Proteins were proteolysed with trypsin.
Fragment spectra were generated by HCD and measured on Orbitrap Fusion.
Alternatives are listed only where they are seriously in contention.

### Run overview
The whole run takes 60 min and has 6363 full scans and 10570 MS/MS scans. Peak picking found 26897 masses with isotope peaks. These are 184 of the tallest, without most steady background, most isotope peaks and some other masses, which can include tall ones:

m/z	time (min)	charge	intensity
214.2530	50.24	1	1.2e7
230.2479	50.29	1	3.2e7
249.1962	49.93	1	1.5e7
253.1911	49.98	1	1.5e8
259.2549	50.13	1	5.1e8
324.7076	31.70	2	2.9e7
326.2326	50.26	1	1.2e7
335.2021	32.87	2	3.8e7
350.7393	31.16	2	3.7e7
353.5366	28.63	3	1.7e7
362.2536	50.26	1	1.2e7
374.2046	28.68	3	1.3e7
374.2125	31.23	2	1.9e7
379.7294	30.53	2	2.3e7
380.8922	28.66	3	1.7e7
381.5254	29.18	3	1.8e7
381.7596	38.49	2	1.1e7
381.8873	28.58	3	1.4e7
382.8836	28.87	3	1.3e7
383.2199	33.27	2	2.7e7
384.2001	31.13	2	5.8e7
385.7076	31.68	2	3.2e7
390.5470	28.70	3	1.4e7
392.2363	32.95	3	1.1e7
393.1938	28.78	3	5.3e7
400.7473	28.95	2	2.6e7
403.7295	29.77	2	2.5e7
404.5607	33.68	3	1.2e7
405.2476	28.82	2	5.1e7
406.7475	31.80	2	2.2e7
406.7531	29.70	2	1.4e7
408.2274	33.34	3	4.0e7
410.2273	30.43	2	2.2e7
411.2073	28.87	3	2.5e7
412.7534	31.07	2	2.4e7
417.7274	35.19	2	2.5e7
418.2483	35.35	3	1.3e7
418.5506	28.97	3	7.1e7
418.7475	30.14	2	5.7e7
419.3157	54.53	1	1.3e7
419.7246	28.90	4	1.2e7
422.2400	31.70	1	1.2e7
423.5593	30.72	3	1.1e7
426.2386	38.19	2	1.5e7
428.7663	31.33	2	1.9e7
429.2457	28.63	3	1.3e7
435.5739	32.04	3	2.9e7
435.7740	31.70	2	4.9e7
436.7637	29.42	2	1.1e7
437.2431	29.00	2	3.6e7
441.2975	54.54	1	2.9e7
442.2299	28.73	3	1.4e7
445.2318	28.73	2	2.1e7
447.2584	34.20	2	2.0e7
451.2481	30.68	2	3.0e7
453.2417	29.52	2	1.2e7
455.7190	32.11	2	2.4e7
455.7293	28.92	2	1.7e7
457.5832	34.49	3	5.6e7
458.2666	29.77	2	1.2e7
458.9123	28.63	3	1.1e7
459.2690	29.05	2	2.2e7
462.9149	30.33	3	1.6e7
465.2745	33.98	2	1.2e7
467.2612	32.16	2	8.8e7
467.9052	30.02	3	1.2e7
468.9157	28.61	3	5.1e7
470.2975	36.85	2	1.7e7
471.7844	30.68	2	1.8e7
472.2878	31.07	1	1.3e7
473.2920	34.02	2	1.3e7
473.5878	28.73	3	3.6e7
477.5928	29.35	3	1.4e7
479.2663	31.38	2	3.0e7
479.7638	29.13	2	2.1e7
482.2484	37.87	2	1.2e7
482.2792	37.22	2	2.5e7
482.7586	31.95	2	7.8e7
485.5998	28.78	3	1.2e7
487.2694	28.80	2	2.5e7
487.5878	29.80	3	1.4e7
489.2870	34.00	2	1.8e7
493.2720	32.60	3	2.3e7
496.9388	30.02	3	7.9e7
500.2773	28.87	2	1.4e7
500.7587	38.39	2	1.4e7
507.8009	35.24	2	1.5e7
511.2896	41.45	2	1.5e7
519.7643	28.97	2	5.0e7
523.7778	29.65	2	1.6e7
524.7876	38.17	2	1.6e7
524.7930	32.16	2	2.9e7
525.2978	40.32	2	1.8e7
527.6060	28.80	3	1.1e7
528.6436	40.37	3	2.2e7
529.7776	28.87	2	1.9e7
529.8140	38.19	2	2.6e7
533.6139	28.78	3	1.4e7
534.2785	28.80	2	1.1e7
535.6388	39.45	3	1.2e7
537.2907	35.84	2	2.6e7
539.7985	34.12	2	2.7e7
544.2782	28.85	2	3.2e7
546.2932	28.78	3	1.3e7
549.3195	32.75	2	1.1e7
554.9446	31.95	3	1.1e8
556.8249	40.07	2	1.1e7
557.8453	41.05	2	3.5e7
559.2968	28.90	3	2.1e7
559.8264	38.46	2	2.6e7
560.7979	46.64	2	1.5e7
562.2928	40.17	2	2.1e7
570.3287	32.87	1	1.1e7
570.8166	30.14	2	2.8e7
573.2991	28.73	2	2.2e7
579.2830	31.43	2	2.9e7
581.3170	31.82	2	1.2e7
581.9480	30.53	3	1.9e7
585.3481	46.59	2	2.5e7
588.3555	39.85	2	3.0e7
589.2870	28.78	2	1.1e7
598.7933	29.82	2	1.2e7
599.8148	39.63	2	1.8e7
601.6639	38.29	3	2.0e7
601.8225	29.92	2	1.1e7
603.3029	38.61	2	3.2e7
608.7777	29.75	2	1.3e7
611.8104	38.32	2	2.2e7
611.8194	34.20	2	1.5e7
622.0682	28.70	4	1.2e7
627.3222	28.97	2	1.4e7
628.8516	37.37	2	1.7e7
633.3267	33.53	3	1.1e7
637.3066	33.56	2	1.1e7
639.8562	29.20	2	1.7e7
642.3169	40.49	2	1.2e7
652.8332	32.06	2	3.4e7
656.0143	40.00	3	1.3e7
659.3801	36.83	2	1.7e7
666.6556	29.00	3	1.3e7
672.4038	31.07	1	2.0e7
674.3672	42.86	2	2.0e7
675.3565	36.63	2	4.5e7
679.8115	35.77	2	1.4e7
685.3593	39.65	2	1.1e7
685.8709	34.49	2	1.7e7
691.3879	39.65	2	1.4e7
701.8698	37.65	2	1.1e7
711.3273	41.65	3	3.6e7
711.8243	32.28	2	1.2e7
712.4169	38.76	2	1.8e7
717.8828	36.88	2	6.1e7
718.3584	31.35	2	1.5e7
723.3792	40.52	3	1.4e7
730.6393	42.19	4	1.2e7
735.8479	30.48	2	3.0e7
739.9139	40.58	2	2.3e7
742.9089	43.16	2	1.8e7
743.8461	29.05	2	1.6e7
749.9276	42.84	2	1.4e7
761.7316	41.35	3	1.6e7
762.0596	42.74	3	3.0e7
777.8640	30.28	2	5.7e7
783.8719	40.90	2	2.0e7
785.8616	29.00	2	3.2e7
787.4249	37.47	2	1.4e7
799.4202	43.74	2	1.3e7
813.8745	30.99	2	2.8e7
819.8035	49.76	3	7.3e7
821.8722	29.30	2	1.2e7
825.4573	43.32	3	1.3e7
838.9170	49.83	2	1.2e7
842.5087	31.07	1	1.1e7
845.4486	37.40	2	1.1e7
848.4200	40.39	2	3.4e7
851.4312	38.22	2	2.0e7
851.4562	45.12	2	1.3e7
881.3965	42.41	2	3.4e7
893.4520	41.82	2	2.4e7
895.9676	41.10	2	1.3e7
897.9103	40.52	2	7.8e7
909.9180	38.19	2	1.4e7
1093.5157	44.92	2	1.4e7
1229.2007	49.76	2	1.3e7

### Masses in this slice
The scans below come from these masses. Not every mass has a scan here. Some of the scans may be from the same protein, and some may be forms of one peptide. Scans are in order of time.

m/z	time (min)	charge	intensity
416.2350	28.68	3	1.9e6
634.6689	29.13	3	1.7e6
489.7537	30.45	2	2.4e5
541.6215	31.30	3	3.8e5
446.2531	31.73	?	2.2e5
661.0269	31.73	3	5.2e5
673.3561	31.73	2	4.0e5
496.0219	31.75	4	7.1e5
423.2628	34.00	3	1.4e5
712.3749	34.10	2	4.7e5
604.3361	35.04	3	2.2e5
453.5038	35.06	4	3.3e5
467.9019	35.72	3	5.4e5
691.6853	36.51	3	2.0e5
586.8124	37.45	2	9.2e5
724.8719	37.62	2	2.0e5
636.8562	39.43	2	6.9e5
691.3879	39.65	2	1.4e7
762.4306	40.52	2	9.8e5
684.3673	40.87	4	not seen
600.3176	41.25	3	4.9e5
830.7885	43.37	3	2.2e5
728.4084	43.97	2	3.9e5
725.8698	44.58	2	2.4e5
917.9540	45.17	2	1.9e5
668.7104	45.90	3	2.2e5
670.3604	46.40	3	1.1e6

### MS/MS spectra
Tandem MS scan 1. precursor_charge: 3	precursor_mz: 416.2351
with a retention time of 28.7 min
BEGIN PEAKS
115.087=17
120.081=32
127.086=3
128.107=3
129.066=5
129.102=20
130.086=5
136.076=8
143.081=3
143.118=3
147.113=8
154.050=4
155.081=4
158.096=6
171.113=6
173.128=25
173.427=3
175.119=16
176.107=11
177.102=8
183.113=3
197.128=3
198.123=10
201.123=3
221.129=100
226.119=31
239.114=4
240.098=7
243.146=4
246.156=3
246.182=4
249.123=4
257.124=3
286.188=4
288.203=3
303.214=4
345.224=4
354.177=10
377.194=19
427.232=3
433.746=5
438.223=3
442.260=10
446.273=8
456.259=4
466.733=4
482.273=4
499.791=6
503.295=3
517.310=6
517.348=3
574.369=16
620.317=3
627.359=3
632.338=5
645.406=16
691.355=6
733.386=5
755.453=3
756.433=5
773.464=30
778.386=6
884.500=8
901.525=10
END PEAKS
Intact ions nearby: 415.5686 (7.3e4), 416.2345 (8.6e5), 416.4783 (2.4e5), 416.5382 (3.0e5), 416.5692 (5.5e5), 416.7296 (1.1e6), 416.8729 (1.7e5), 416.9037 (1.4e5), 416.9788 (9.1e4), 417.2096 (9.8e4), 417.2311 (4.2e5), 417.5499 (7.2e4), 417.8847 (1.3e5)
Annotation: {"147.113": "y1 +K", "303.214": "y2 +R", "517.348": "y4 +TI", "574.369": "y5 +G", "645.406": "y6 +A", "773.464": "y7 +Q", "901.525": "y8 +Q", "499.791": "y9^2+ +P", "249.123": "b2 +TF", "129.102": "y1-H2O", "130.086": "y1-NH3", "286.188": "y2-NH3", "755.453": "y7-H2O", "756.433": "y7-NH3", "884.500": "y8-NH3", "442.260": "y8-H2O^2+", "221.129": "a2", "129.066": "internal AG", "198.123": "internal PQ-CO", "226.119": "internal PQ", "257.124": "internal QQ", "354.177": "internal PQQ", "120.081": "Imm-F"}
Interpretation: TFPQQAGTIRK, 99%

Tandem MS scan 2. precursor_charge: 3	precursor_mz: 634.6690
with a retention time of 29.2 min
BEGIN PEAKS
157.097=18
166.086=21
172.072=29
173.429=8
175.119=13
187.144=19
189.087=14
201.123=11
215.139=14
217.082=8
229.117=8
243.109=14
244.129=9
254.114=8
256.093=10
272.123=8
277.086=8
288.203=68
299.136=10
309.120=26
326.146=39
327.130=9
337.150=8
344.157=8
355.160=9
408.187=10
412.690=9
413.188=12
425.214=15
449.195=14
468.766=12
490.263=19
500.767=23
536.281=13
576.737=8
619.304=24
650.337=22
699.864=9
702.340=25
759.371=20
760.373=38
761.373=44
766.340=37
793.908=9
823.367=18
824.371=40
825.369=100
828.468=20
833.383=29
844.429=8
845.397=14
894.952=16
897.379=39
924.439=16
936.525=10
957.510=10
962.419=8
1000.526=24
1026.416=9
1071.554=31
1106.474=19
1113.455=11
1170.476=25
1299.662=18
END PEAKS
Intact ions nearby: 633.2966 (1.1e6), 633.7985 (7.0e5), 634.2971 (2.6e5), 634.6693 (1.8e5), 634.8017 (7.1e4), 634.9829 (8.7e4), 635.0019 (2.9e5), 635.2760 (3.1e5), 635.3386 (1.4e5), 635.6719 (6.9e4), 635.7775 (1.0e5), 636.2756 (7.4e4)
Annotation: {"828.468": "y8", "957.510": "y9 +E", "1071.554": "y10 +N", "536.281": "y10^2+", "1299.662": "y12 +DI", "650.337": "y12^2+", "699.864": "y13^2+ +V", "793.908": "y15^2+ +ST", "844.429": "y16^2+ +T", "894.952": "y17^2+ +T", "215.139": "b2 +IT", "187.144": "a2"}
Interpretation: ITTSTVDINESGGRPVQK, 90%

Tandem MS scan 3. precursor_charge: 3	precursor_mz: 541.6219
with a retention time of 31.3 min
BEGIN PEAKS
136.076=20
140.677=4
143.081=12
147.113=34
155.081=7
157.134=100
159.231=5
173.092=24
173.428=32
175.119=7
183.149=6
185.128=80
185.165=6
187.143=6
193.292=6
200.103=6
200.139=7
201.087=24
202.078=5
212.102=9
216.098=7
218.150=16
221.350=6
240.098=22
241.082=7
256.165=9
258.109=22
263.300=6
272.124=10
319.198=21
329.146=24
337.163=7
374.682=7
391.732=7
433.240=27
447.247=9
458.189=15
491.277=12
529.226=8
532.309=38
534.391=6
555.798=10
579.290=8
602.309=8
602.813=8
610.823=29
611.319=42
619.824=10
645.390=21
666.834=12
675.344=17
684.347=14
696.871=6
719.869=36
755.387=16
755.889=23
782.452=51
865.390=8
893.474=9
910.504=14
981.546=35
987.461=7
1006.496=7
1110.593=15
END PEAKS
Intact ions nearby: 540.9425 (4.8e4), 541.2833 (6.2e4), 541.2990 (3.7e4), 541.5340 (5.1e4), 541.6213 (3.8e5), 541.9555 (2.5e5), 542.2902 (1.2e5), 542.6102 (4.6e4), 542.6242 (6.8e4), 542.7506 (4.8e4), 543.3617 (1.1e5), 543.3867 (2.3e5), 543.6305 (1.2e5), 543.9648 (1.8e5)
Annotation: {"147.113": "y1 +K", "218.150": "y2 +A", "319.198": "y3 +T", "433.240": "y4 +N", "532.309": "y5 +V", "645.390": "y6 +I", "782.452": "y7 +H", "391.732": "y7^2+", "910.504": "y8 +Q", "981.546": "y9 +A", "491.277": "y9^2+", "1110.593": "y10 +E", "555.798": "y10^2+", "619.824": "y11^2+ +Q", "684.347": "y12^2+ +E", "719.869": "y13^2+ +A", "755.387": "y14^2+ +A", "185.128": "b2 +LA", "256.165": "b3 +A", "200.139": "y2-H2O", "447.247": "y8-NH3^2+", "610.823": "y11-H2O^2+", "611.319": "y11-NH3^2+", "675.344": "y12-H2O^2+", "157.134": "a2", "143.081": "internal AA", "155.081": "internal TA-H2O", "173.092": "internal TA", "200.103": "internal AQ", "201.087": "internal AE", "216.098": "internal NT", "240.098": "internal EQ-H2O", "258.109": "internal EQ", "272.124": "internal AAE", "329.146": "internal AEQ", "337.163": "internal AQH", "458.189": "internal AEQE", "755.889": "y14^2+ 13C"}
Interpretation: LAAEQEAQHIVNTAK, 99%

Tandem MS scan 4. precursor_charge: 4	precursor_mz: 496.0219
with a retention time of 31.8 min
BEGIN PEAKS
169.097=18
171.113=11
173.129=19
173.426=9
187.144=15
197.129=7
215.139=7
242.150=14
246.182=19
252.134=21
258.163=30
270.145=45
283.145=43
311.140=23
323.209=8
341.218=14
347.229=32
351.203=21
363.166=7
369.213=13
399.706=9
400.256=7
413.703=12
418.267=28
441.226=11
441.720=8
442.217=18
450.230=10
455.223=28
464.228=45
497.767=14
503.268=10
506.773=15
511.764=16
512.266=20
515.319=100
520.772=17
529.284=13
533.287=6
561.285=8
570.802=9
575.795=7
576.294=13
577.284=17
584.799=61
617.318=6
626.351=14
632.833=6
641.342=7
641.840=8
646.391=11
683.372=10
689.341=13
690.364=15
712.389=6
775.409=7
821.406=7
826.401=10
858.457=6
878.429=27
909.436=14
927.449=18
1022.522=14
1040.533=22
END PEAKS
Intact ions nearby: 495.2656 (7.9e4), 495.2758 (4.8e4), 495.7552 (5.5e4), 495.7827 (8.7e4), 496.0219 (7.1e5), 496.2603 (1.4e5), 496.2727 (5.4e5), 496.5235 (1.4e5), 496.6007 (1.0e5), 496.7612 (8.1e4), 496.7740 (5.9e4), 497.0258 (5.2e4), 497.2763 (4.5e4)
Annotation: {"246.182": "y2 +VK", "347.229": "y3 +T", "418.267": "y4 +A", "515.319": "y5 +P", "258.163": "y5^2+", "311.140": "b2 +YF", "561.285": "b4 +LH", "689.341": "b5 +Q", "826.401": "b6 +H", "413.703": "b6^2+", "927.449": "b7 +T", "464.228": "b7^2+", "1040.533": "b8 +I", "520.772": "b8^2+", "584.799": "b9^2+ +Q", "641.342": "b10^2+ +L", "400.256": "y4-H2O", "626.351": "y6-NH3", "683.372": "y7-NH3", "909.436": "b7-H2O", "455.223": "b7-H2O^2+", "1022.522": "b8-H2O", "511.764": "b8-H2O^2+", "575.795": "b9-H2O^2+", "632.833": "b10-NH3^2+", "283.145": "a2", "533.287": "a4", "169.097": "internal PA", "171.113": "internal LG", "187.144": "internal TI-CO", "197.129": "internal TI-H2O", "215.139": "internal TI", "242.150": "internal IQ", "252.134": "internal PAT-H2O", "270.145": "internal PAT", "369.213": "internal PATV", "512.266": "b8-H2O^2+ 13C", "641.840": "b10^2+ 13C"}
Interpretation: YFLHQHTIQLGQPATVK, 99%

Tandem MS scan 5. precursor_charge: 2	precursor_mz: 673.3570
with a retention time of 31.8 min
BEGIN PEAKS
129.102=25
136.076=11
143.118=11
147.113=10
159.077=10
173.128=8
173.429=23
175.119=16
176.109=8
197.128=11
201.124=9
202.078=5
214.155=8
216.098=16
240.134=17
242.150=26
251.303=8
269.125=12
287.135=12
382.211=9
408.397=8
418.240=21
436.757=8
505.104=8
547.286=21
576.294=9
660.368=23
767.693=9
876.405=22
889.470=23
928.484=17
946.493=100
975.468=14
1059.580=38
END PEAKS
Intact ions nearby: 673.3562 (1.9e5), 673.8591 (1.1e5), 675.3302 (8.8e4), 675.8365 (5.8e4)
Annotation: {"175.119": "y1 +R", "418.240": "y4 +GSV", "547.286": "y5 +E", "660.368": "y6 +L", "889.470": "y8 +TQ", "946.493": "y9 +G", "1059.580": "y10 +L", "159.077": "b2 +AS", "287.135": "b3 +Q", "269.125": "b3-H2O", "382.211": "b4-H2O", "214.155": "internal QL-CO", "216.098": "internal SQ", "242.150": "internal QL"}
Interpretation: ASQLGTQLEGSVR, 99%

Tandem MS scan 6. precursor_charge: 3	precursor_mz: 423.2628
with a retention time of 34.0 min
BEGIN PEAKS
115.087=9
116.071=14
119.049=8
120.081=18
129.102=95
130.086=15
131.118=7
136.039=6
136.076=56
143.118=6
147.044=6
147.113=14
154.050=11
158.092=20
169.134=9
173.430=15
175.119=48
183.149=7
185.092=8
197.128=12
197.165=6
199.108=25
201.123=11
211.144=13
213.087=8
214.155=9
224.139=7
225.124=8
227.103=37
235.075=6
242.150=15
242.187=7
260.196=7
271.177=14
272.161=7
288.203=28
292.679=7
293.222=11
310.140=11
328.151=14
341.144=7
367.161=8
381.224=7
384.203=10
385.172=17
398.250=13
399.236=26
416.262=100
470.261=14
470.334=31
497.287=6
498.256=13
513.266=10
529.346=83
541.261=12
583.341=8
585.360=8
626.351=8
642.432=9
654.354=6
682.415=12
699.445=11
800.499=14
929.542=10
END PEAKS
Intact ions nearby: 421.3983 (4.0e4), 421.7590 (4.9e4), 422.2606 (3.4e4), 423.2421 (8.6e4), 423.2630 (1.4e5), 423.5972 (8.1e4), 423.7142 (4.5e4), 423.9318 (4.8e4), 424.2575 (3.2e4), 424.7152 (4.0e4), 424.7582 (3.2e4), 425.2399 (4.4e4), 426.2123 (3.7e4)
Annotation: {"175.119": "y1 +R", "288.203": "y2 +L", "416.262": "y3 +Q", "529.346": "y4 +L", "642.432": "y5 +L", "699.445": "y6 +G", "800.499": "y7 +T", "929.542": "y8 +E", "242.187": "b2 +LK", "626.351": "b6", "158.092": "y1-NH3", "271.177": "y2-NH3", "398.250": "y3-H2O", "399.236": "y3-NH3", "272.161": "internal TGL", "310.140": "internal PET-H2O", "328.151": "internal PET", "385.172": "internal PETG", "498.256": "internal PETGL"}
Interpretation: LKPETGLLQLR, 98%

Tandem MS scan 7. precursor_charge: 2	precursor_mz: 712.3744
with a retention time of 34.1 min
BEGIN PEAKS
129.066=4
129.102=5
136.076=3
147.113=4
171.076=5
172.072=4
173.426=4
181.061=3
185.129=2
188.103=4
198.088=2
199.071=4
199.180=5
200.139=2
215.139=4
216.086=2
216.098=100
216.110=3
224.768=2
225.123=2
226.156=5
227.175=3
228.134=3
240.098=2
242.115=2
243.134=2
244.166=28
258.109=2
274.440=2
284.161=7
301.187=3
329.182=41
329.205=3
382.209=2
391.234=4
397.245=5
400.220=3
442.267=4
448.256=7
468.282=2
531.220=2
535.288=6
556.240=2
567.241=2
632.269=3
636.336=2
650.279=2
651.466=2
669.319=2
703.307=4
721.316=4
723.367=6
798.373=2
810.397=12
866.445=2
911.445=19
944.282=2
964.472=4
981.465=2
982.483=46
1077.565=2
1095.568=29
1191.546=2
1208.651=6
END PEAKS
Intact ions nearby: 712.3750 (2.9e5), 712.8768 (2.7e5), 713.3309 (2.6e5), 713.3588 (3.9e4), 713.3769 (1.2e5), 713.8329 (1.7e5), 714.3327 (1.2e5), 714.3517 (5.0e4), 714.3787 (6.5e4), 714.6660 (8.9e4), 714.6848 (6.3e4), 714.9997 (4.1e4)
Annotation: {"147.113": "y1 +K", "911.445": "y7", "982.483": "y8 +A", "1095.568": "y9 +L", "1208.651": "y10 +L", "216.098": "b2 +NT", "329.182": "b3 +L", "442.267": "b4 +L", "129.102": "y1-H2O", "964.472": "y8-H2O", "1077.565": "y9-H2O", "198.088": "b2-H2O", "199.071": "b2-NH3", "188.103": "a2", "301.187": "a3", "185.129": "internal LA", "199.180": "internal LL-CO", "200.139": "internal AK", "215.139": "internal TL", "227.175": "internal LL", "136.076": "Imm-Y"}
Interpretation: NTLLAKQDEYTK, 90%

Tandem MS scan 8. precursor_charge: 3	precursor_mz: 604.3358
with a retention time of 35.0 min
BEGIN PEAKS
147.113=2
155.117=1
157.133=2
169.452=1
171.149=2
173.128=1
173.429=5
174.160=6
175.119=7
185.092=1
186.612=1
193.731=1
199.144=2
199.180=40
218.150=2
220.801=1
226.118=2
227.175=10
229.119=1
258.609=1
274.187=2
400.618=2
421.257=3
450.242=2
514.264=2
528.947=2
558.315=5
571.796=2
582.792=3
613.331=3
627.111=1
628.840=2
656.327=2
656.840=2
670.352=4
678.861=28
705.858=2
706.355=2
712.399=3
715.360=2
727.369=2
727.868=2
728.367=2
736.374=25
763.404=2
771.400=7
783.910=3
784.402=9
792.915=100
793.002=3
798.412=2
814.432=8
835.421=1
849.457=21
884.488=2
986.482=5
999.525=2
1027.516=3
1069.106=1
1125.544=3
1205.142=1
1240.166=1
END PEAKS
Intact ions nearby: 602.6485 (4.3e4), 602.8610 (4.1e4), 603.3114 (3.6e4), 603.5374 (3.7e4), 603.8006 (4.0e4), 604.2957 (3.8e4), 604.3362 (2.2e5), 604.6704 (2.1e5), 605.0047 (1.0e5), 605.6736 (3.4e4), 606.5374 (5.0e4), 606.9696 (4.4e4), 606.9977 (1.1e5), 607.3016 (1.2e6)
Annotation: {"175.119": "y1 +R", "274.187": "y2 +V", "421.257": "y3 +F", "558.315": "y4 +H", "814.432": "y6 +QQ", "986.482": "y8 +GD", "571.796": "y9^2+ +R", "678.861": "y11^2+ +TI", "736.374": "y12^2+ +D", "792.915": "y13^2+ +L", "528.947": "y13^3+", "849.457": "y14^2+ +I", "227.175": "b2 +LI", "670.352": "y11-NH3^2+", "727.369": "y12-H2O^2+", "727.868": "y12-NH3^2+", "783.910": "y13-H2O^2+", "784.402": "y13-NH3^2+", "199.180": "a2", "229.119": "internal LD", "728.367": "y12-NH3^2+ 13C"}
Interpretation: LILDTIRGDQQHFVR, 99%

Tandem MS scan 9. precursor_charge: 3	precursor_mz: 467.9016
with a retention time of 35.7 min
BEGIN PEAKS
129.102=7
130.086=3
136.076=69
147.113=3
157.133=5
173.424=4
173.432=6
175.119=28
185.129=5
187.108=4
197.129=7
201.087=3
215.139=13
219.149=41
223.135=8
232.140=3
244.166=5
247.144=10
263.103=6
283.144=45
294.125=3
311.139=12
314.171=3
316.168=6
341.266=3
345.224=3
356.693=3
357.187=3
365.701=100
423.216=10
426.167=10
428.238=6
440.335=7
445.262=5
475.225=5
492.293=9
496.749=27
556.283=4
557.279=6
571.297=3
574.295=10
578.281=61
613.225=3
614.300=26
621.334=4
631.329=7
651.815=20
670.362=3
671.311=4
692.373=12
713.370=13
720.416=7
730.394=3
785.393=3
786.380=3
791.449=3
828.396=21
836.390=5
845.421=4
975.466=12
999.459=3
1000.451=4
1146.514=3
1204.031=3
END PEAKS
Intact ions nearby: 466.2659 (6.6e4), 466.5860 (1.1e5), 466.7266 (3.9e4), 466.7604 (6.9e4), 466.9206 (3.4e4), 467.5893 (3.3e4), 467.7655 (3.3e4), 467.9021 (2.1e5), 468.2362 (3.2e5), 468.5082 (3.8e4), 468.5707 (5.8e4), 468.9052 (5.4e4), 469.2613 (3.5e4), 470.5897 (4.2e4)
Annotation: {"175.119": "y1 +R", "445.262": "y3 +NR", "223.135": "y3^2+", "631.329": "y5 +GE", "316.168": "y5^2+", "730.394": "y6 +V", "365.701": "y6^2+", "845.421": "y7 +D", "423.216": "y7^2+", "496.749": "y8^2+ +F", "578.281": "y9^2+ +Y", "651.815": "y10^2+ +F", "247.144": "b2 +VF", "557.279": "b4 +YF", "828.396": "b7 +DVG", "428.238": "y3-NH3", "713.370": "y6-NH3", "356.693": "y6-H2O^2+", "357.187": "y6-NH3^2+", "975.466": "y8-NH3", "219.149": "a2", "263.103": "internal FD", "283.144": "internal FY-CO", "311.139": "internal FY", "426.167": "internal YFD", "136.076": "Imm-Y"}
Interpretation: VFYFDVGENRR, 99%

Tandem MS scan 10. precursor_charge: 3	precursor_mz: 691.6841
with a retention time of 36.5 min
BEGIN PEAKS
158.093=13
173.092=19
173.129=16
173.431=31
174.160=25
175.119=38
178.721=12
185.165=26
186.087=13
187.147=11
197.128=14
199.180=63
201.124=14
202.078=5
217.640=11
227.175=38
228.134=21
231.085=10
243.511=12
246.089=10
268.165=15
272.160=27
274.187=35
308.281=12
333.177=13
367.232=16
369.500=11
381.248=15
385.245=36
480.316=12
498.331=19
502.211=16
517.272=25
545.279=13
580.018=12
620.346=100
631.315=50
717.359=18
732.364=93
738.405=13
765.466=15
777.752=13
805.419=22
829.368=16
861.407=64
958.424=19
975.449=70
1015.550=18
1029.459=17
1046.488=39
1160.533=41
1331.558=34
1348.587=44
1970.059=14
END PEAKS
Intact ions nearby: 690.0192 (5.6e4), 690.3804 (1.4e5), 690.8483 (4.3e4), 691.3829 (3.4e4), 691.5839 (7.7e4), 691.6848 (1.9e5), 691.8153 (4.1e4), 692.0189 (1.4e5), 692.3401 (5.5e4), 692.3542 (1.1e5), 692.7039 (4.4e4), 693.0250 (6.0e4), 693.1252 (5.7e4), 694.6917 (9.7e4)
Annotation: {"175.119": "y1 +R", "274.187": "y2 +V", "517.272": "y4 +NE", "631.315": "y5 +N", "732.364": "y6 +T", "861.407": "y7 +E", "975.449": "y8 +N", "1046.488": "y9 +A", "1160.533": "y10 +N", "1348.587": "y12 +GM", "227.175": "b2 +IL", "498.331": "b5 +TAV", "158.093": "y1-NH3", "958.424": "y8-NH3", "1029.459": "y9-NH3", "1331.558": "y12-NH3", "381.248": "b4-H2O", "480.316": "b5-H2O", "199.180": "a2", "173.092": "internal TA", "186.087": "internal QG", "228.134": "internal VQ", "246.089": "internal MN", "272.160": "internal TAV", "385.245": "internal LTAV"}
Interpretation: ILTAVVQGMNANETNNEVR, 99%

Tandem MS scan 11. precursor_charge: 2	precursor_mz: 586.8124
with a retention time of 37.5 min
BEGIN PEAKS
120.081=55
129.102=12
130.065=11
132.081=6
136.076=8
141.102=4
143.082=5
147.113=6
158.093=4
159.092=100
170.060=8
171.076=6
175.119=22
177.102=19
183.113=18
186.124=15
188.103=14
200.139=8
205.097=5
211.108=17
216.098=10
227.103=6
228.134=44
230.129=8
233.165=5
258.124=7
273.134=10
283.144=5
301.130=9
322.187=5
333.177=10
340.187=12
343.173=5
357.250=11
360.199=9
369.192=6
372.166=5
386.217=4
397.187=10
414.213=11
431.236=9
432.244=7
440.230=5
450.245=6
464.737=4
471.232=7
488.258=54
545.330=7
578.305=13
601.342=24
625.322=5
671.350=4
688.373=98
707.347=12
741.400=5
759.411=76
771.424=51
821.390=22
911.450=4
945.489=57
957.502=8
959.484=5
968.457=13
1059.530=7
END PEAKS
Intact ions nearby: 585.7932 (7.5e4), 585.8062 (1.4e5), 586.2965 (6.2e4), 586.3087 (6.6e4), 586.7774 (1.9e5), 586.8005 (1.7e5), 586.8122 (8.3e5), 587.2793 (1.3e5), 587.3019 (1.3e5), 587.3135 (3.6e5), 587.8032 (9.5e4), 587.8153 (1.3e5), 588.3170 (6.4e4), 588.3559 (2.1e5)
Annotation: {"175.119": "y1 +R", "360.199": "y3 +GQ", "431.236": "y4 +A", "488.258": "y5 +G", "601.342": "y6 +L", "688.373": "y7 +S", "759.411": "y8 +A", "945.489": "y9 +W", "1059.530": "y10 +N", "228.134": "b2 +LN", "414.213": "b3 +W", "158.093": "y1-NH3", "343.173": "y3-NH3", "471.232": "y5-NH3", "671.350": "y7-NH3", "741.400": "y8-H2O", "464.737": "y9-NH3^2+", "211.108": "b2-NH3", "397.187": "b3-NH3", "200.139": "a2", "386.217": "a3", "230.129": "internal WA-CO", "258.124": "internal WA", "273.134": "internal NW-CO", "301.130": "internal NW", "372.166": "internal NWA", "159.092": "Imm-W"}
Interpretation: LNWASLGAGQR, 99%

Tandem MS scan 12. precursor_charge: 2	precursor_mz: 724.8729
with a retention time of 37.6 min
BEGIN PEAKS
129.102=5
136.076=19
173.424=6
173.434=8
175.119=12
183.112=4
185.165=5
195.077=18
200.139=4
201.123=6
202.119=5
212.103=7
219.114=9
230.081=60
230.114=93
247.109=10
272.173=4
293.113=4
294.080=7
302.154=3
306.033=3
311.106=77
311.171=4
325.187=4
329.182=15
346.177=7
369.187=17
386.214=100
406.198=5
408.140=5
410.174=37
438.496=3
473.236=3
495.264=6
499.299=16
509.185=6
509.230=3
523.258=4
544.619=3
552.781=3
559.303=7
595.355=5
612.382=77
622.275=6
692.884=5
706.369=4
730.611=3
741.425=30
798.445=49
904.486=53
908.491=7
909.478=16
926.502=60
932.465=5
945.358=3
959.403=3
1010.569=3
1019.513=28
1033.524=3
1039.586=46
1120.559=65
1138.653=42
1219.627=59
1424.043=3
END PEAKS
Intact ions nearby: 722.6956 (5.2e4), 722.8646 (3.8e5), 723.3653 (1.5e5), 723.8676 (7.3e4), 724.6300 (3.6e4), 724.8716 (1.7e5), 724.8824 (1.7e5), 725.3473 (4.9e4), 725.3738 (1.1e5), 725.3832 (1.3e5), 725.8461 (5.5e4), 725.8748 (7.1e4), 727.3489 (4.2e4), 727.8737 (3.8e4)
Annotation: {"175.119": "y1 +R", "386.214": "y4 +PGG", "499.299": "y5 +I", "612.382": "y6 +L", "741.425": "y7 +E", "904.486": "y8 +Y", "1019.513": "y9 +D", "1120.559": "y10 +T", "1219.627": "y11 +V", "230.114": "b2 +TQ", "329.182": "b3 +V", "369.187": "y4-NH3", "595.355": "y6-NH3", "212.103": "b2-H2O", "311.171": "b3-H2O", "202.119": "a2", "183.112": "internal VT-H2O", "201.123": "internal VT", "293.113": "internal YE", "325.187": "internal IPGG", "406.198": "internal YEL", "408.140": "internal DYE", "509.185": "internal TDYE", "136.076": "Imm-Y"}
Interpretation: TQVTDYELIPGGR, 99%

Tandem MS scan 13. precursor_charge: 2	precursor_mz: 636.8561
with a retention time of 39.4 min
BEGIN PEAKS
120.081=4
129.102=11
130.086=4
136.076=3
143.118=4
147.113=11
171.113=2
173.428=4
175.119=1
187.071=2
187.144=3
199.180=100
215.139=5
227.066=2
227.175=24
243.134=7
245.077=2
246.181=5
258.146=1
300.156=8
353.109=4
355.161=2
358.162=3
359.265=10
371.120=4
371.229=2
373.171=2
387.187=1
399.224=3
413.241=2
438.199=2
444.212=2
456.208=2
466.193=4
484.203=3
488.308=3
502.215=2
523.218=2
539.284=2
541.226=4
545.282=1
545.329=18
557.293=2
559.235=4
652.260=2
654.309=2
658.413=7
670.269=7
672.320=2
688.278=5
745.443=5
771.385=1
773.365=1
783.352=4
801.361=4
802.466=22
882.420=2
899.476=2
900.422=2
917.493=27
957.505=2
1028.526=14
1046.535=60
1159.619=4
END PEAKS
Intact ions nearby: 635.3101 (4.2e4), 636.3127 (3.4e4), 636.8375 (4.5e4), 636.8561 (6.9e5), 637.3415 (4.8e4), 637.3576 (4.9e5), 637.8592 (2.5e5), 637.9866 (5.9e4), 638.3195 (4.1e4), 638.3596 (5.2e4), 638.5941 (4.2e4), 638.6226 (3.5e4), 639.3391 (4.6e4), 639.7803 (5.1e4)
Annotation: {"147.113": "y1 +K", "246.181": "y2 +V", "359.265": "y3 +L", "488.308": "y4 +E", "545.329": "y5 +G", "658.413": "y6 +L", "745.443": "y7 +S", "802.466": "y8 +G", "917.493": "y9 +D", "1046.535": "y10 +E", "1159.619": "y11 +I", "227.175": "b2 +LI", "129.102": "y1-H2O", "130.086": "y1-NH3", "899.476": "y9-H2O", "1028.526": "y10-H2O", "199.180": "a2", "143.118": "internal LG-CO", "171.113": "internal LG", "187.071": "internal GE", "215.139": "internal IE-CO", "227.066": "internal ED-H2O", "243.134": "internal IE", "245.077": "internal ED", "258.146": "internal GSL", "300.156": "internal LGE", "358.162": "internal IED", "373.171": "internal DGSL", "387.187": "internal SLGE", "399.224": "internal GELV", "413.241": "internal LGEL"}
Interpretation: LIEDGSLGELVK, 99%

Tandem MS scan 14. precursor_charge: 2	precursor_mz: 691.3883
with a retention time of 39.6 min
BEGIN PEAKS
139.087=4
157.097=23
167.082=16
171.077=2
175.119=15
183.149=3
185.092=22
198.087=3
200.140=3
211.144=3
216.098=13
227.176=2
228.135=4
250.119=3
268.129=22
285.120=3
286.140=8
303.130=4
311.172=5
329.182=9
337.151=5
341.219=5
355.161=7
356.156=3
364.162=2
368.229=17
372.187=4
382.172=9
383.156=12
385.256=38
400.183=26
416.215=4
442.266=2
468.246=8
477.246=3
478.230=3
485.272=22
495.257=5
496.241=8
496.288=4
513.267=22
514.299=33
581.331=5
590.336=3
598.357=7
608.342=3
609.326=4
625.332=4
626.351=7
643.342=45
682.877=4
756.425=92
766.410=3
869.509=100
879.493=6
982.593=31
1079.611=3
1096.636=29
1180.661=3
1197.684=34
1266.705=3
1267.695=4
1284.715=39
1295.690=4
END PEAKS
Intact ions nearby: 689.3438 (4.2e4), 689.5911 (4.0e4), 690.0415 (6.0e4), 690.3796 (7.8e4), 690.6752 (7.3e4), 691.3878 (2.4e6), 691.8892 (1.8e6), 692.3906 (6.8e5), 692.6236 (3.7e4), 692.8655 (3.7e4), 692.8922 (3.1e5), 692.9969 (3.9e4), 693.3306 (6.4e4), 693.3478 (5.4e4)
Annotation: {"175.119": "y1 +R", "385.256": "y3 +PI", "514.299": "y4 +E", "643.342": "y5 +E", "756.425": "y6 +L", "869.509": "y7 +L", "982.593": "y8 +L", "1096.636": "y9 +N", "1197.684": "y10 +T", "1284.715": "y11 +S", "185.092": "b2 +PS", "286.140": "b3 +T", "400.183": "b4 +N", "513.267": "b5 +L", "626.351": "b6 +L", "368.229": "y3-NH3", "496.288": "y4-H2O", "625.332": "y5-H2O", "1079.611": "y9-NH3", "1180.661": "y10-NH3", "590.336": "y10-H2O^2+", "1266.705": "y11-H2O", "1267.695": "y11-NH3", "167.082": "b2-H2O", "268.129": "b3-H2O", "382.172": "b4-H2O", "383.156": "b4-NH3", "495.257": "b5-H2O", "496.241": "b5-NH3", "608.342": "b6-H2O", "609.326": "b6-NH3", "157.097": "a2", "372.187": "a4", "485.272": "a5", "598.357": "a6", "682.877": "precursor-NH3^2+", "183.149": "internal PI-CO", "198.087": "internal TN-H2O", "200.140": "internal NL-CO", "211.144": "internal PI", "216.098": "internal TN", "227.176": "internal LL", "228.135": "internal NL", "285.120": "internal STN-H2O", "303.130": "internal STN", "311.172": "internal TNL-H2O", "329.182": "internal TNL", "341.219": "internal NLL", "416.215": "internal STNL", "442.266": "internal TNLL"}
Interpretation: PSTNLLLEEPIR, 99%

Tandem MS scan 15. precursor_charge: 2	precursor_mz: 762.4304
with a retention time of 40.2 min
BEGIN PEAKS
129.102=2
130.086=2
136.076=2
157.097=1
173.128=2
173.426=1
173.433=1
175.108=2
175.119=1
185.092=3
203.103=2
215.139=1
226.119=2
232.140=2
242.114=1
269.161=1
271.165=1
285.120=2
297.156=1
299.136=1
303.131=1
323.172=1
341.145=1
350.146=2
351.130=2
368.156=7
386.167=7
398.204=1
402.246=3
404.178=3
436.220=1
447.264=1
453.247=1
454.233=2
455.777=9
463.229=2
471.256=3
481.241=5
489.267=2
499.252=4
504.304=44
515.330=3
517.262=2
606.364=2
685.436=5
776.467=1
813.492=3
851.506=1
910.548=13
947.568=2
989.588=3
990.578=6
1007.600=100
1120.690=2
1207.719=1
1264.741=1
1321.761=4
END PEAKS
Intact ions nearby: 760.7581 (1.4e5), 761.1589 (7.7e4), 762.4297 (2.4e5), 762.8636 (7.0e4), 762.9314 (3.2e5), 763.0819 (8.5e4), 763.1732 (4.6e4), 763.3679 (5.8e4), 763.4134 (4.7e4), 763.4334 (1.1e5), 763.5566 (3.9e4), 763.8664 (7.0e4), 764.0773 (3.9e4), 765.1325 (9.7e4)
Annotation: {"175.119": "y1 +R", "232.140": "y2 +G", "402.246": "y4 +GL", "515.330": "y5 +L", "685.436": "y7 +GL", "813.492": "y8 +Q", "910.548": "y9 +P", "455.777": "y9^2+", "1007.600": "y10 +P", "504.304": "y10^2+", "1264.741": "y13 +ASV", "1321.761": "y14 +G", "203.103": "b2 +TT", "517.262": "b6", "447.264": "y9-NH3^2+", "990.578": "y10-NH3", "185.092": "b2-H2O", "242.114": "b3-H2O", "499.252": "b6-H2O", "175.108": "a2", "489.267": "a6", "226.119": "internal PQ", "323.172": "internal PPQ", "606.364": "internal PPQGLL"}
Interpretation: TTGASVPPQGLLGLGR, 99%

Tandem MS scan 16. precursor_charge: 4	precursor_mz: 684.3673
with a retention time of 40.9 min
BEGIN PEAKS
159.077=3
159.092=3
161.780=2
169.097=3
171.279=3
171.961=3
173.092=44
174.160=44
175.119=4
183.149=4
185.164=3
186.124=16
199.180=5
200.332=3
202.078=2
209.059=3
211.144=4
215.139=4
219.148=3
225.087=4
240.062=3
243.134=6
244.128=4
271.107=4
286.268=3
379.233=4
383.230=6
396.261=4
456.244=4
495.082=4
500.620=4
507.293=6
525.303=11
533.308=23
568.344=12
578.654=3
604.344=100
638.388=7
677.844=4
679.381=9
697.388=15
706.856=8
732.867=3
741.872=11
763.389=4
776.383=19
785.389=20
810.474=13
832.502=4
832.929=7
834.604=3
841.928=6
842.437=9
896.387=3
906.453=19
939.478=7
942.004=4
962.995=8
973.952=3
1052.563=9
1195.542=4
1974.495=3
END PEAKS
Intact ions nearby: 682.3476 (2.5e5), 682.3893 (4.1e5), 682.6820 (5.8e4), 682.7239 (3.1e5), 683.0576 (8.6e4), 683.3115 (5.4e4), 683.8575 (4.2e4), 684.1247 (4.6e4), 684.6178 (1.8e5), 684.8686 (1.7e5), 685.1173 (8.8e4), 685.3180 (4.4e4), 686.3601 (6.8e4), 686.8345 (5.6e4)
Annotation: {"173.092": "y2 +PG", "383.230": "y4 +PL", "568.344": "y6 +GK", "697.388": "y7 +E", "810.474": "y8 +L", "456.244": "b5", "939.478": "b9", "1052.563": "b10 +I", "677.844": "b14^2+", "741.872": "b16^2+ +GA", "785.389": "b17^2+ +S", "841.928": "b18^2+ +L", "906.453": "b19^2+ +E", "962.995": "b20^2+ +L", "679.381": "y7-H2O", "732.867": "b16-H2O^2+", "776.383": "b17-H2O^2+", "832.929": "b18-H2O^2+", "396.261": "internal GKPL", "842.437": "b18^2+ 13C"}
Interpretation: VGLADKMSHISTGGGASLELLEGKPLPG, 90%

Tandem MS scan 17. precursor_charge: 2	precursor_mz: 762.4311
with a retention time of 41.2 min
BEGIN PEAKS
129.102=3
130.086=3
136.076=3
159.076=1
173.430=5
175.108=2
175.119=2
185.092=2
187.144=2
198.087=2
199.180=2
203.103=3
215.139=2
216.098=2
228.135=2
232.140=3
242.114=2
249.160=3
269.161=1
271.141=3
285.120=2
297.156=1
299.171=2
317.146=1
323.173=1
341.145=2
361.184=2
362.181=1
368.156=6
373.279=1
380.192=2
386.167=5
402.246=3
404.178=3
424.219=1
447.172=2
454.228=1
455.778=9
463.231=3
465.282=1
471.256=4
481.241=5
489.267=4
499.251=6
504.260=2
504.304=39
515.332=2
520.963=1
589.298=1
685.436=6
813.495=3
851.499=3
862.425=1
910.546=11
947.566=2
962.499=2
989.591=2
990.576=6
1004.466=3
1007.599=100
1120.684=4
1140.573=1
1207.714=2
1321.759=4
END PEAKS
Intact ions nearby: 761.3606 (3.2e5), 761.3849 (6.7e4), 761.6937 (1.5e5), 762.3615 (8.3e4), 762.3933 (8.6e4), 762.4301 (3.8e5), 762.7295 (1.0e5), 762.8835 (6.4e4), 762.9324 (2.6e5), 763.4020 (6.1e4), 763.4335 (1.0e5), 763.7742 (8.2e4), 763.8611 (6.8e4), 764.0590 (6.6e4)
Same precursor as scan 15. Recurring here: scan 15's y5, y7, y8, y9, y9^2+, y10, y10^2+ and y14.
Annotation: {"175.119": "y1 +R", "232.140": "y2 +G", "402.246": "y4 +GL", "515.332": "y5 +L", "685.436": "y7 +GL", "813.495": "y8 +Q", "910.546": "y9 +P", "455.778": "y9^2+", "1007.599": "y10 +P", "504.304": "y10^2+", "1321.759": "y14", "203.103": "b2 +TT", "990.576": "y10-NH3", "185.092": "b2-H2O", "242.114": "b3-H2O", "499.251": "b6-H2O", "175.108": "a2", "159.076": "internal TG", "198.087": "internal GAS-H2O", "216.098": "internal GAS", "228.135": "internal GLG", "299.171": "internal QGL", "317.146": "internal TGAS", "323.173": "internal PPQ", "380.192": "internal PPQG"}
Interpretation: TTGASVPPQGLLGLGR, 99%

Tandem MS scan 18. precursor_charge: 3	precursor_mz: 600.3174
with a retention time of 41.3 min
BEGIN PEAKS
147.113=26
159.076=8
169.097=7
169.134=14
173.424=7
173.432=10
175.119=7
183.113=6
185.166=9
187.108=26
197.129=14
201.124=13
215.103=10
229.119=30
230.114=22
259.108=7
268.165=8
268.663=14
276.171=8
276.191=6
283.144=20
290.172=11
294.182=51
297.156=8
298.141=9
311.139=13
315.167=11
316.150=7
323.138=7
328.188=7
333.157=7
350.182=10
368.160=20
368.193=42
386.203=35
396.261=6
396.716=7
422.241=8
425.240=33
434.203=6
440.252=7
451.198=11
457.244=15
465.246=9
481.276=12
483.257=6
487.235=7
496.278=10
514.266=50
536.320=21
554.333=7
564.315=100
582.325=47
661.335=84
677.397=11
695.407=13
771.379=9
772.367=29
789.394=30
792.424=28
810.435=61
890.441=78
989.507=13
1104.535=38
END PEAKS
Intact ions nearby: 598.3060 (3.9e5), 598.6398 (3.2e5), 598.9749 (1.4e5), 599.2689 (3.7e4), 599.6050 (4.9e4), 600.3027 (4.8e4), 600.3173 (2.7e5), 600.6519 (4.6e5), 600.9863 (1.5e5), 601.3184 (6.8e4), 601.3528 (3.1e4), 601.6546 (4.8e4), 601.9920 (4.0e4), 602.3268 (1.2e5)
Annotation: {"147.113": "y1 +K", "294.182": "y2 +F", "457.244": "y3 +Y", "514.266": "y4 +G", "661.335": "y5 +F", "789.394": "y6 +Q", "890.441": "y7 +T", "989.507": "y8 +V", "1104.535": "y9 +D", "315.167": "b3 +EGK", "386.203": "b4 +A", "483.257": "b5 +P", "582.325": "b6 +V", "695.407": "b7 +I", "810.435": "b8 +D", "276.171": "y2-H2O", "772.367": "y6-NH3", "297.156": "b3-H2O", "298.141": "b3-NH3", "368.193": "b4-H2O", "465.246": "b5-H2O", "564.315": "b6-H2O", "677.397": "b7-H2O", "792.424": "b8-H2O", "396.716": "b8-H2O^2+", "159.076": "a2", "554.333": "a6", "169.097": "internal AP", "169.134": "internal PV-CO", "183.113": "internal VT-H2O", "187.108": "internal DV-CO", "197.129": "internal PV", "201.124": "internal VT", "215.103": "internal DV", "229.119": "internal ID", "230.114": "internal TQ", "268.165": "internal APV", "283.144": "internal YF-CO", "311.139": "internal YF", "316.150": "internal DVT", "328.188": "internal VID", "333.157": "internal QFG", "368.160": "internal FGY", "396.261": "internal KAPV", "425.240": "internal PVID", "434.203": "internal TQFG"}
Interpretation: EGKAPVIDVTQFGYFK, 99%

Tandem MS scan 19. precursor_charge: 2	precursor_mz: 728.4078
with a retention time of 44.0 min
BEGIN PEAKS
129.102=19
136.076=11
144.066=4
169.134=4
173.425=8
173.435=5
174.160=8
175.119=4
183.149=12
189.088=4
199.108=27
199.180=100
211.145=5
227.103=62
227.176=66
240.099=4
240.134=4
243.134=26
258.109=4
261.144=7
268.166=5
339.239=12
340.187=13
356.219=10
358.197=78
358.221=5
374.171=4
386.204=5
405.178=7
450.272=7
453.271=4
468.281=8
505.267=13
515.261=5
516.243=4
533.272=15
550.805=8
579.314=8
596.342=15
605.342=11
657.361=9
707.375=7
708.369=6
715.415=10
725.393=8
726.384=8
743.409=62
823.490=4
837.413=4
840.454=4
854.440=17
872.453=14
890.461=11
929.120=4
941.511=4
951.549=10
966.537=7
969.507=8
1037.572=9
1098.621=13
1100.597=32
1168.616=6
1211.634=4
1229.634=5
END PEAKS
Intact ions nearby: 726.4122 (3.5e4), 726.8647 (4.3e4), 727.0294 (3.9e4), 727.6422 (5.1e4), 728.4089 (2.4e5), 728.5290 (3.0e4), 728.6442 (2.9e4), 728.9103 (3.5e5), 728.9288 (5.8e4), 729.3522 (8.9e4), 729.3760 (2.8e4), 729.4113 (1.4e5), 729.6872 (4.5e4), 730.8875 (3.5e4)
Annotation: {"261.144": "y2 +EI", "358.197": "y3 +P", "505.267": "y4 +F", "890.461": "y7 +KEQ", "1100.597": "y9 +PI", "550.805": "y9^2+", "1229.634": "y10 +E", "227.176": "b2 +LL", "356.219": "b3 +E", "453.271": "b4 +P", "823.490": "b7 +IKE", "951.549": "b8 +Q", "1098.621": "b9 +F", "243.134": "y2-H2O", "340.187": "y3-H2O", "872.453": "y7-H2O", "1211.634": "y10-H2O", "199.180": "a2", "183.149": "internal PI-CO", "199.108": "internal EP-CO", "211.145": "internal PI", "227.103": "internal EP", "240.099": "internal EQ-H2O", "258.109": "internal EQ", "339.239": "internal PIK", "374.171": "internal FPE", "386.204": "internal KEQ", "405.178": "internal EQF", "468.281": "internal EPIK", "533.272": "internal KEQF", "596.342": "internal PIKEQ", "743.409": "internal PIKEQF"}
Interpretation: LLEPIKEQFPEI, 99%

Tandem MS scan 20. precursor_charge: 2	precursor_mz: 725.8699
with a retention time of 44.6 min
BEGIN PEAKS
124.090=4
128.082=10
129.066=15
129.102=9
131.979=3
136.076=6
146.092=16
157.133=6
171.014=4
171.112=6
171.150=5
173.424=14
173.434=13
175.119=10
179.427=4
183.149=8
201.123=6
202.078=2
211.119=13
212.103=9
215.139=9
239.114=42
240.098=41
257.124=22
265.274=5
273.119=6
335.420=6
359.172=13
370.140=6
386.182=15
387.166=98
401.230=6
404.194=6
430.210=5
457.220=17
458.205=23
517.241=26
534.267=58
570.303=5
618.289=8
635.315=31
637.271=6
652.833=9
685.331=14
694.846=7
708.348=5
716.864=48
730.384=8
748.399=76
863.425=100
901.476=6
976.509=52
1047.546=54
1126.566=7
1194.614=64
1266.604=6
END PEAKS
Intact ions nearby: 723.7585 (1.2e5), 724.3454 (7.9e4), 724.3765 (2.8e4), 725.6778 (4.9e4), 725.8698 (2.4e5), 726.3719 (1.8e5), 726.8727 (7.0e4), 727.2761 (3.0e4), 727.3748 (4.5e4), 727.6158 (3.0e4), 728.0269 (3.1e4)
Annotation: {"534.267": "y4", "635.315": "y5 +T", "748.399": "y6 +L", "863.425": "y7 +D", "976.509": "y8 +I", "1047.546": "y9 +A", "1194.614": "y10 +F", "257.124": "b2 +QQ", "404.194": "b3 +F", "273.119": "y2-NH3", "517.241": "y4-NH3", "618.289": "y5-NH3", "730.384": "y6-H2O", "652.833": "y11-H2O^2+", "239.114": "b2-H2O", "240.098": "b2-NH3", "386.182": "b3-H2O", "387.166": "b3-NH3", "457.220": "b4-H2O", "458.205": "b4-NH3", "570.303": "b5-H2O", "685.331": "b6-H2O", "716.864": "precursor-H2O^2+", "215.139": "internal LT", "401.230": "internal PFR"}
Interpretation: QQFAIDLTPFRD, 99%

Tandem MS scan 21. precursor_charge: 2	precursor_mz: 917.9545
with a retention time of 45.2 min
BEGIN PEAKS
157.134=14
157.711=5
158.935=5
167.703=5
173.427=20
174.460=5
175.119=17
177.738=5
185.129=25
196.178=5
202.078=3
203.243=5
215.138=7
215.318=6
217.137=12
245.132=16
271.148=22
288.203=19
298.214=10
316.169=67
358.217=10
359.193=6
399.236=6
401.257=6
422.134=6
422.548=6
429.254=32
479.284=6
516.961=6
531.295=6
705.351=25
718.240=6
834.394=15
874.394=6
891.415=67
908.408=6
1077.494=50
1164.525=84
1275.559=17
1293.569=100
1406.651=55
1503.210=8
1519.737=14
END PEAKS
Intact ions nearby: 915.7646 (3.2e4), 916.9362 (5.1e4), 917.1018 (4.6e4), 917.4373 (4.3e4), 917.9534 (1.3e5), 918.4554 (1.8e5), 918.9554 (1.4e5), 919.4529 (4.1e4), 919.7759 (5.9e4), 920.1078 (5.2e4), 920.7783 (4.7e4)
Annotation: {"175.119": "y1 +R", "288.203": "y2 +L", "705.351": "y6", "834.394": "y7 +E", "891.415": "y8 +G", "1077.494": "y9 +W", "1164.525": "y10 +S", "1293.569": "y11 +E", "1406.651": "y12 +I", "1519.737": "y13 +L", "185.129": "b2 +AL", "316.169": "b3 +M", "429.254": "b4 +L", "399.236": "y3-H2O", "874.394": "y8-NH3", "1275.559": "y11-H2O", "157.134": "a2", "401.257": "a4", "217.137": "internal LM-CO", "245.132": "internal LM", "358.217": "internal LML"}
Interpretation: ALMLIESWGESSNELR, 99%

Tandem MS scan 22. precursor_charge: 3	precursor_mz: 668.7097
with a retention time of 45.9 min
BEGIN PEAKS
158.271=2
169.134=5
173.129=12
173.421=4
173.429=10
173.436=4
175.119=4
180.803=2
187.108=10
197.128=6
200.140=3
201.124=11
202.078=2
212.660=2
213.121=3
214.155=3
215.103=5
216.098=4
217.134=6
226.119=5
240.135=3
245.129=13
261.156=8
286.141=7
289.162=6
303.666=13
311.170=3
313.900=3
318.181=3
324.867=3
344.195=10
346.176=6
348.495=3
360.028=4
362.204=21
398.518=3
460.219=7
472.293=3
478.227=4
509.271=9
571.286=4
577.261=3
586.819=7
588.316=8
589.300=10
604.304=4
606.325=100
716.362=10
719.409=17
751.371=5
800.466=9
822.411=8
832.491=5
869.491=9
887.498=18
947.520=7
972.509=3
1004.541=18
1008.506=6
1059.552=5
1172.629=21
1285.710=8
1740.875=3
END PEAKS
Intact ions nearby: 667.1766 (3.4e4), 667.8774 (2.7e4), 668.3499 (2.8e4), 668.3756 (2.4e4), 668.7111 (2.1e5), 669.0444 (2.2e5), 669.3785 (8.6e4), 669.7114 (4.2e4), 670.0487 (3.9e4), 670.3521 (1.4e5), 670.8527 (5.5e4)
Annotation: {"261.156": "y2 +NK", "362.204": "y3 +T", "509.271": "y4 +F", "606.325": "y5 +P", "303.666": "y5^2+", "719.409": "y6 +I", "832.491": "y7 +L", "947.520": "y8 +D", "1004.541": "y9 +G", "201.124": "b2 +LS", "800.466": "b7", "887.498": "b8 +S", "1172.629": "b11 +LGD", "586.819": "b11^2+", "1285.710": "b12 +L", "344.195": "y3-H2O", "588.316": "y5-H2O", "589.300": "y5-NH3", "311.170": "b3-H2O", "869.491": "b8-H2O", "173.129": "a2", "169.134": "internal PV-CO", "197.128": "internal PV", "216.098": "internal SQ", "217.134": "internal PF-CO", "245.129": "internal PF", "286.141": "internal LGD", "346.176": "internal PFT", "460.219": "internal PFTN", "472.293": "internal KPVF"}
Interpretation: LSQKPVFSLGDLIPFTNK, 99%

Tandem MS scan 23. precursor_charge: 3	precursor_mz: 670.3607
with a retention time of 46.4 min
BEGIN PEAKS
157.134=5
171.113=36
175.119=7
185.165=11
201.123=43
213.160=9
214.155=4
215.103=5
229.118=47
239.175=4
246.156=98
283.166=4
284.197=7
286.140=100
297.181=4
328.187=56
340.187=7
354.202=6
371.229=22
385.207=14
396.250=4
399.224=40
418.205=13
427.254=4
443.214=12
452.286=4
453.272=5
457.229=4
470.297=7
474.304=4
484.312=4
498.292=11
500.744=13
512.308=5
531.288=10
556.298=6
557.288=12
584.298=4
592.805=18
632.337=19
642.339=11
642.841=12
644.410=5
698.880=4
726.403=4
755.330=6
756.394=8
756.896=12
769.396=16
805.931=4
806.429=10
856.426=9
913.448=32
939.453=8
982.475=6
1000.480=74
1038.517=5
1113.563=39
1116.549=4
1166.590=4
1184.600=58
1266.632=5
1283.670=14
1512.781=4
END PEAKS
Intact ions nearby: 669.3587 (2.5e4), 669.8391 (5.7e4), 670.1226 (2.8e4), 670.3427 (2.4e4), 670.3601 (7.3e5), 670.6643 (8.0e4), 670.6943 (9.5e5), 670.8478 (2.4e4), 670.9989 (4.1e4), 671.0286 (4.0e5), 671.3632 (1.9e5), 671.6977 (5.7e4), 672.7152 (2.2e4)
Annotation: {"175.119": "y1 +R", "246.156": "y2 +A", "418.205": "y4 +GD", "531.288": "y5 +I", "632.337": "y6 +T", "769.396": "y7 +H", "856.426": "y8 +S", "913.448": "y9 +G", "457.229": "y9^2+", "1000.480": "y10 +S", "500.744": "y10^2+", "1113.563": "y11 +L", "557.288": "y11^2+", "1184.600": "y12 +A", "592.805": "y12^2+", "1283.670": "y13 +V", "642.339": "y13^2+", "698.880": "y14^2+ +L", "756.394": "y15^2+ +D", "805.931": "y16^2+ +V", "171.113": "b2 +GL", "286.140": "b3 +D", "399.224": "b4 +L", "498.292": "b5 +V", "726.403": "b7 +DL", "982.475": "y10-H2O", "1166.590": "y12-H2O", "371.229": "a4", "470.297": "a5", "185.165": "internal LV-CO", "201.123": "internal LS", "213.160": "internal LV", "215.103": "internal VD", "229.118": "internal LD", "284.197": "internal LVA", "328.187": "internal DLV", "427.254": "internal VDLV", "443.214": "internal DLVD", "642.841": "y13^2+ 13C", "756.896": "y15^2+ 13C"}
Interpretation: GLDLVDLVALSGSHTIGDAR, 99%

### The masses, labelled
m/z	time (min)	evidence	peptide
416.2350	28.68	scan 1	TFPQQAGTIRK
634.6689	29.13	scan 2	ITTSTVDINESGGRPVQK
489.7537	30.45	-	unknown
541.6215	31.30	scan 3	LAAEQEAQHIVNTAK
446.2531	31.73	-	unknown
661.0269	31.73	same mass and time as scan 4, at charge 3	YFLHQHTIQLGQPATVK
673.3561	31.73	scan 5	ASQLGTQLEGSVR
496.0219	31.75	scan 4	YFLHQHTIQLGQPATVK
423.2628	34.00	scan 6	LKPETGLLQLR
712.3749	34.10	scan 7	NTLLAKQDEYTK
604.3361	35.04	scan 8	LILDTIRGDQQHFVR
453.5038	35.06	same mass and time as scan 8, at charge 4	LILDTIRGDQQHFVR
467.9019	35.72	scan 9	VFYFDVGENRR
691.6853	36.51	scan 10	ILTAVVQGMNANETNNEVR
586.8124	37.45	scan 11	LNWASLGAGQR
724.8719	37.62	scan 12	TQVTDYELIPGGR
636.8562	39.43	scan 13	LIEDGSLGELVK
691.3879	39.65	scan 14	PSTNLLLEEPIR
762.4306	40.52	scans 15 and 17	TTGASVPPQGLLGLGR
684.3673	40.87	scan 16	VGLADKMSHISTGGGASLELLEGKPLPG
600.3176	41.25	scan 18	EGKAPVIDVTQFGYFK
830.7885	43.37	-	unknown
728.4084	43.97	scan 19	LLEPIKEQFPEI
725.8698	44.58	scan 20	QQFAIDLTPFRD
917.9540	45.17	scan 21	ALMLIESWGESSNELR
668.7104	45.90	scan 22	LSQKPVFSLGDLIPFTNK
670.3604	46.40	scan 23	GLDLVDLVALSGSHTIGDAR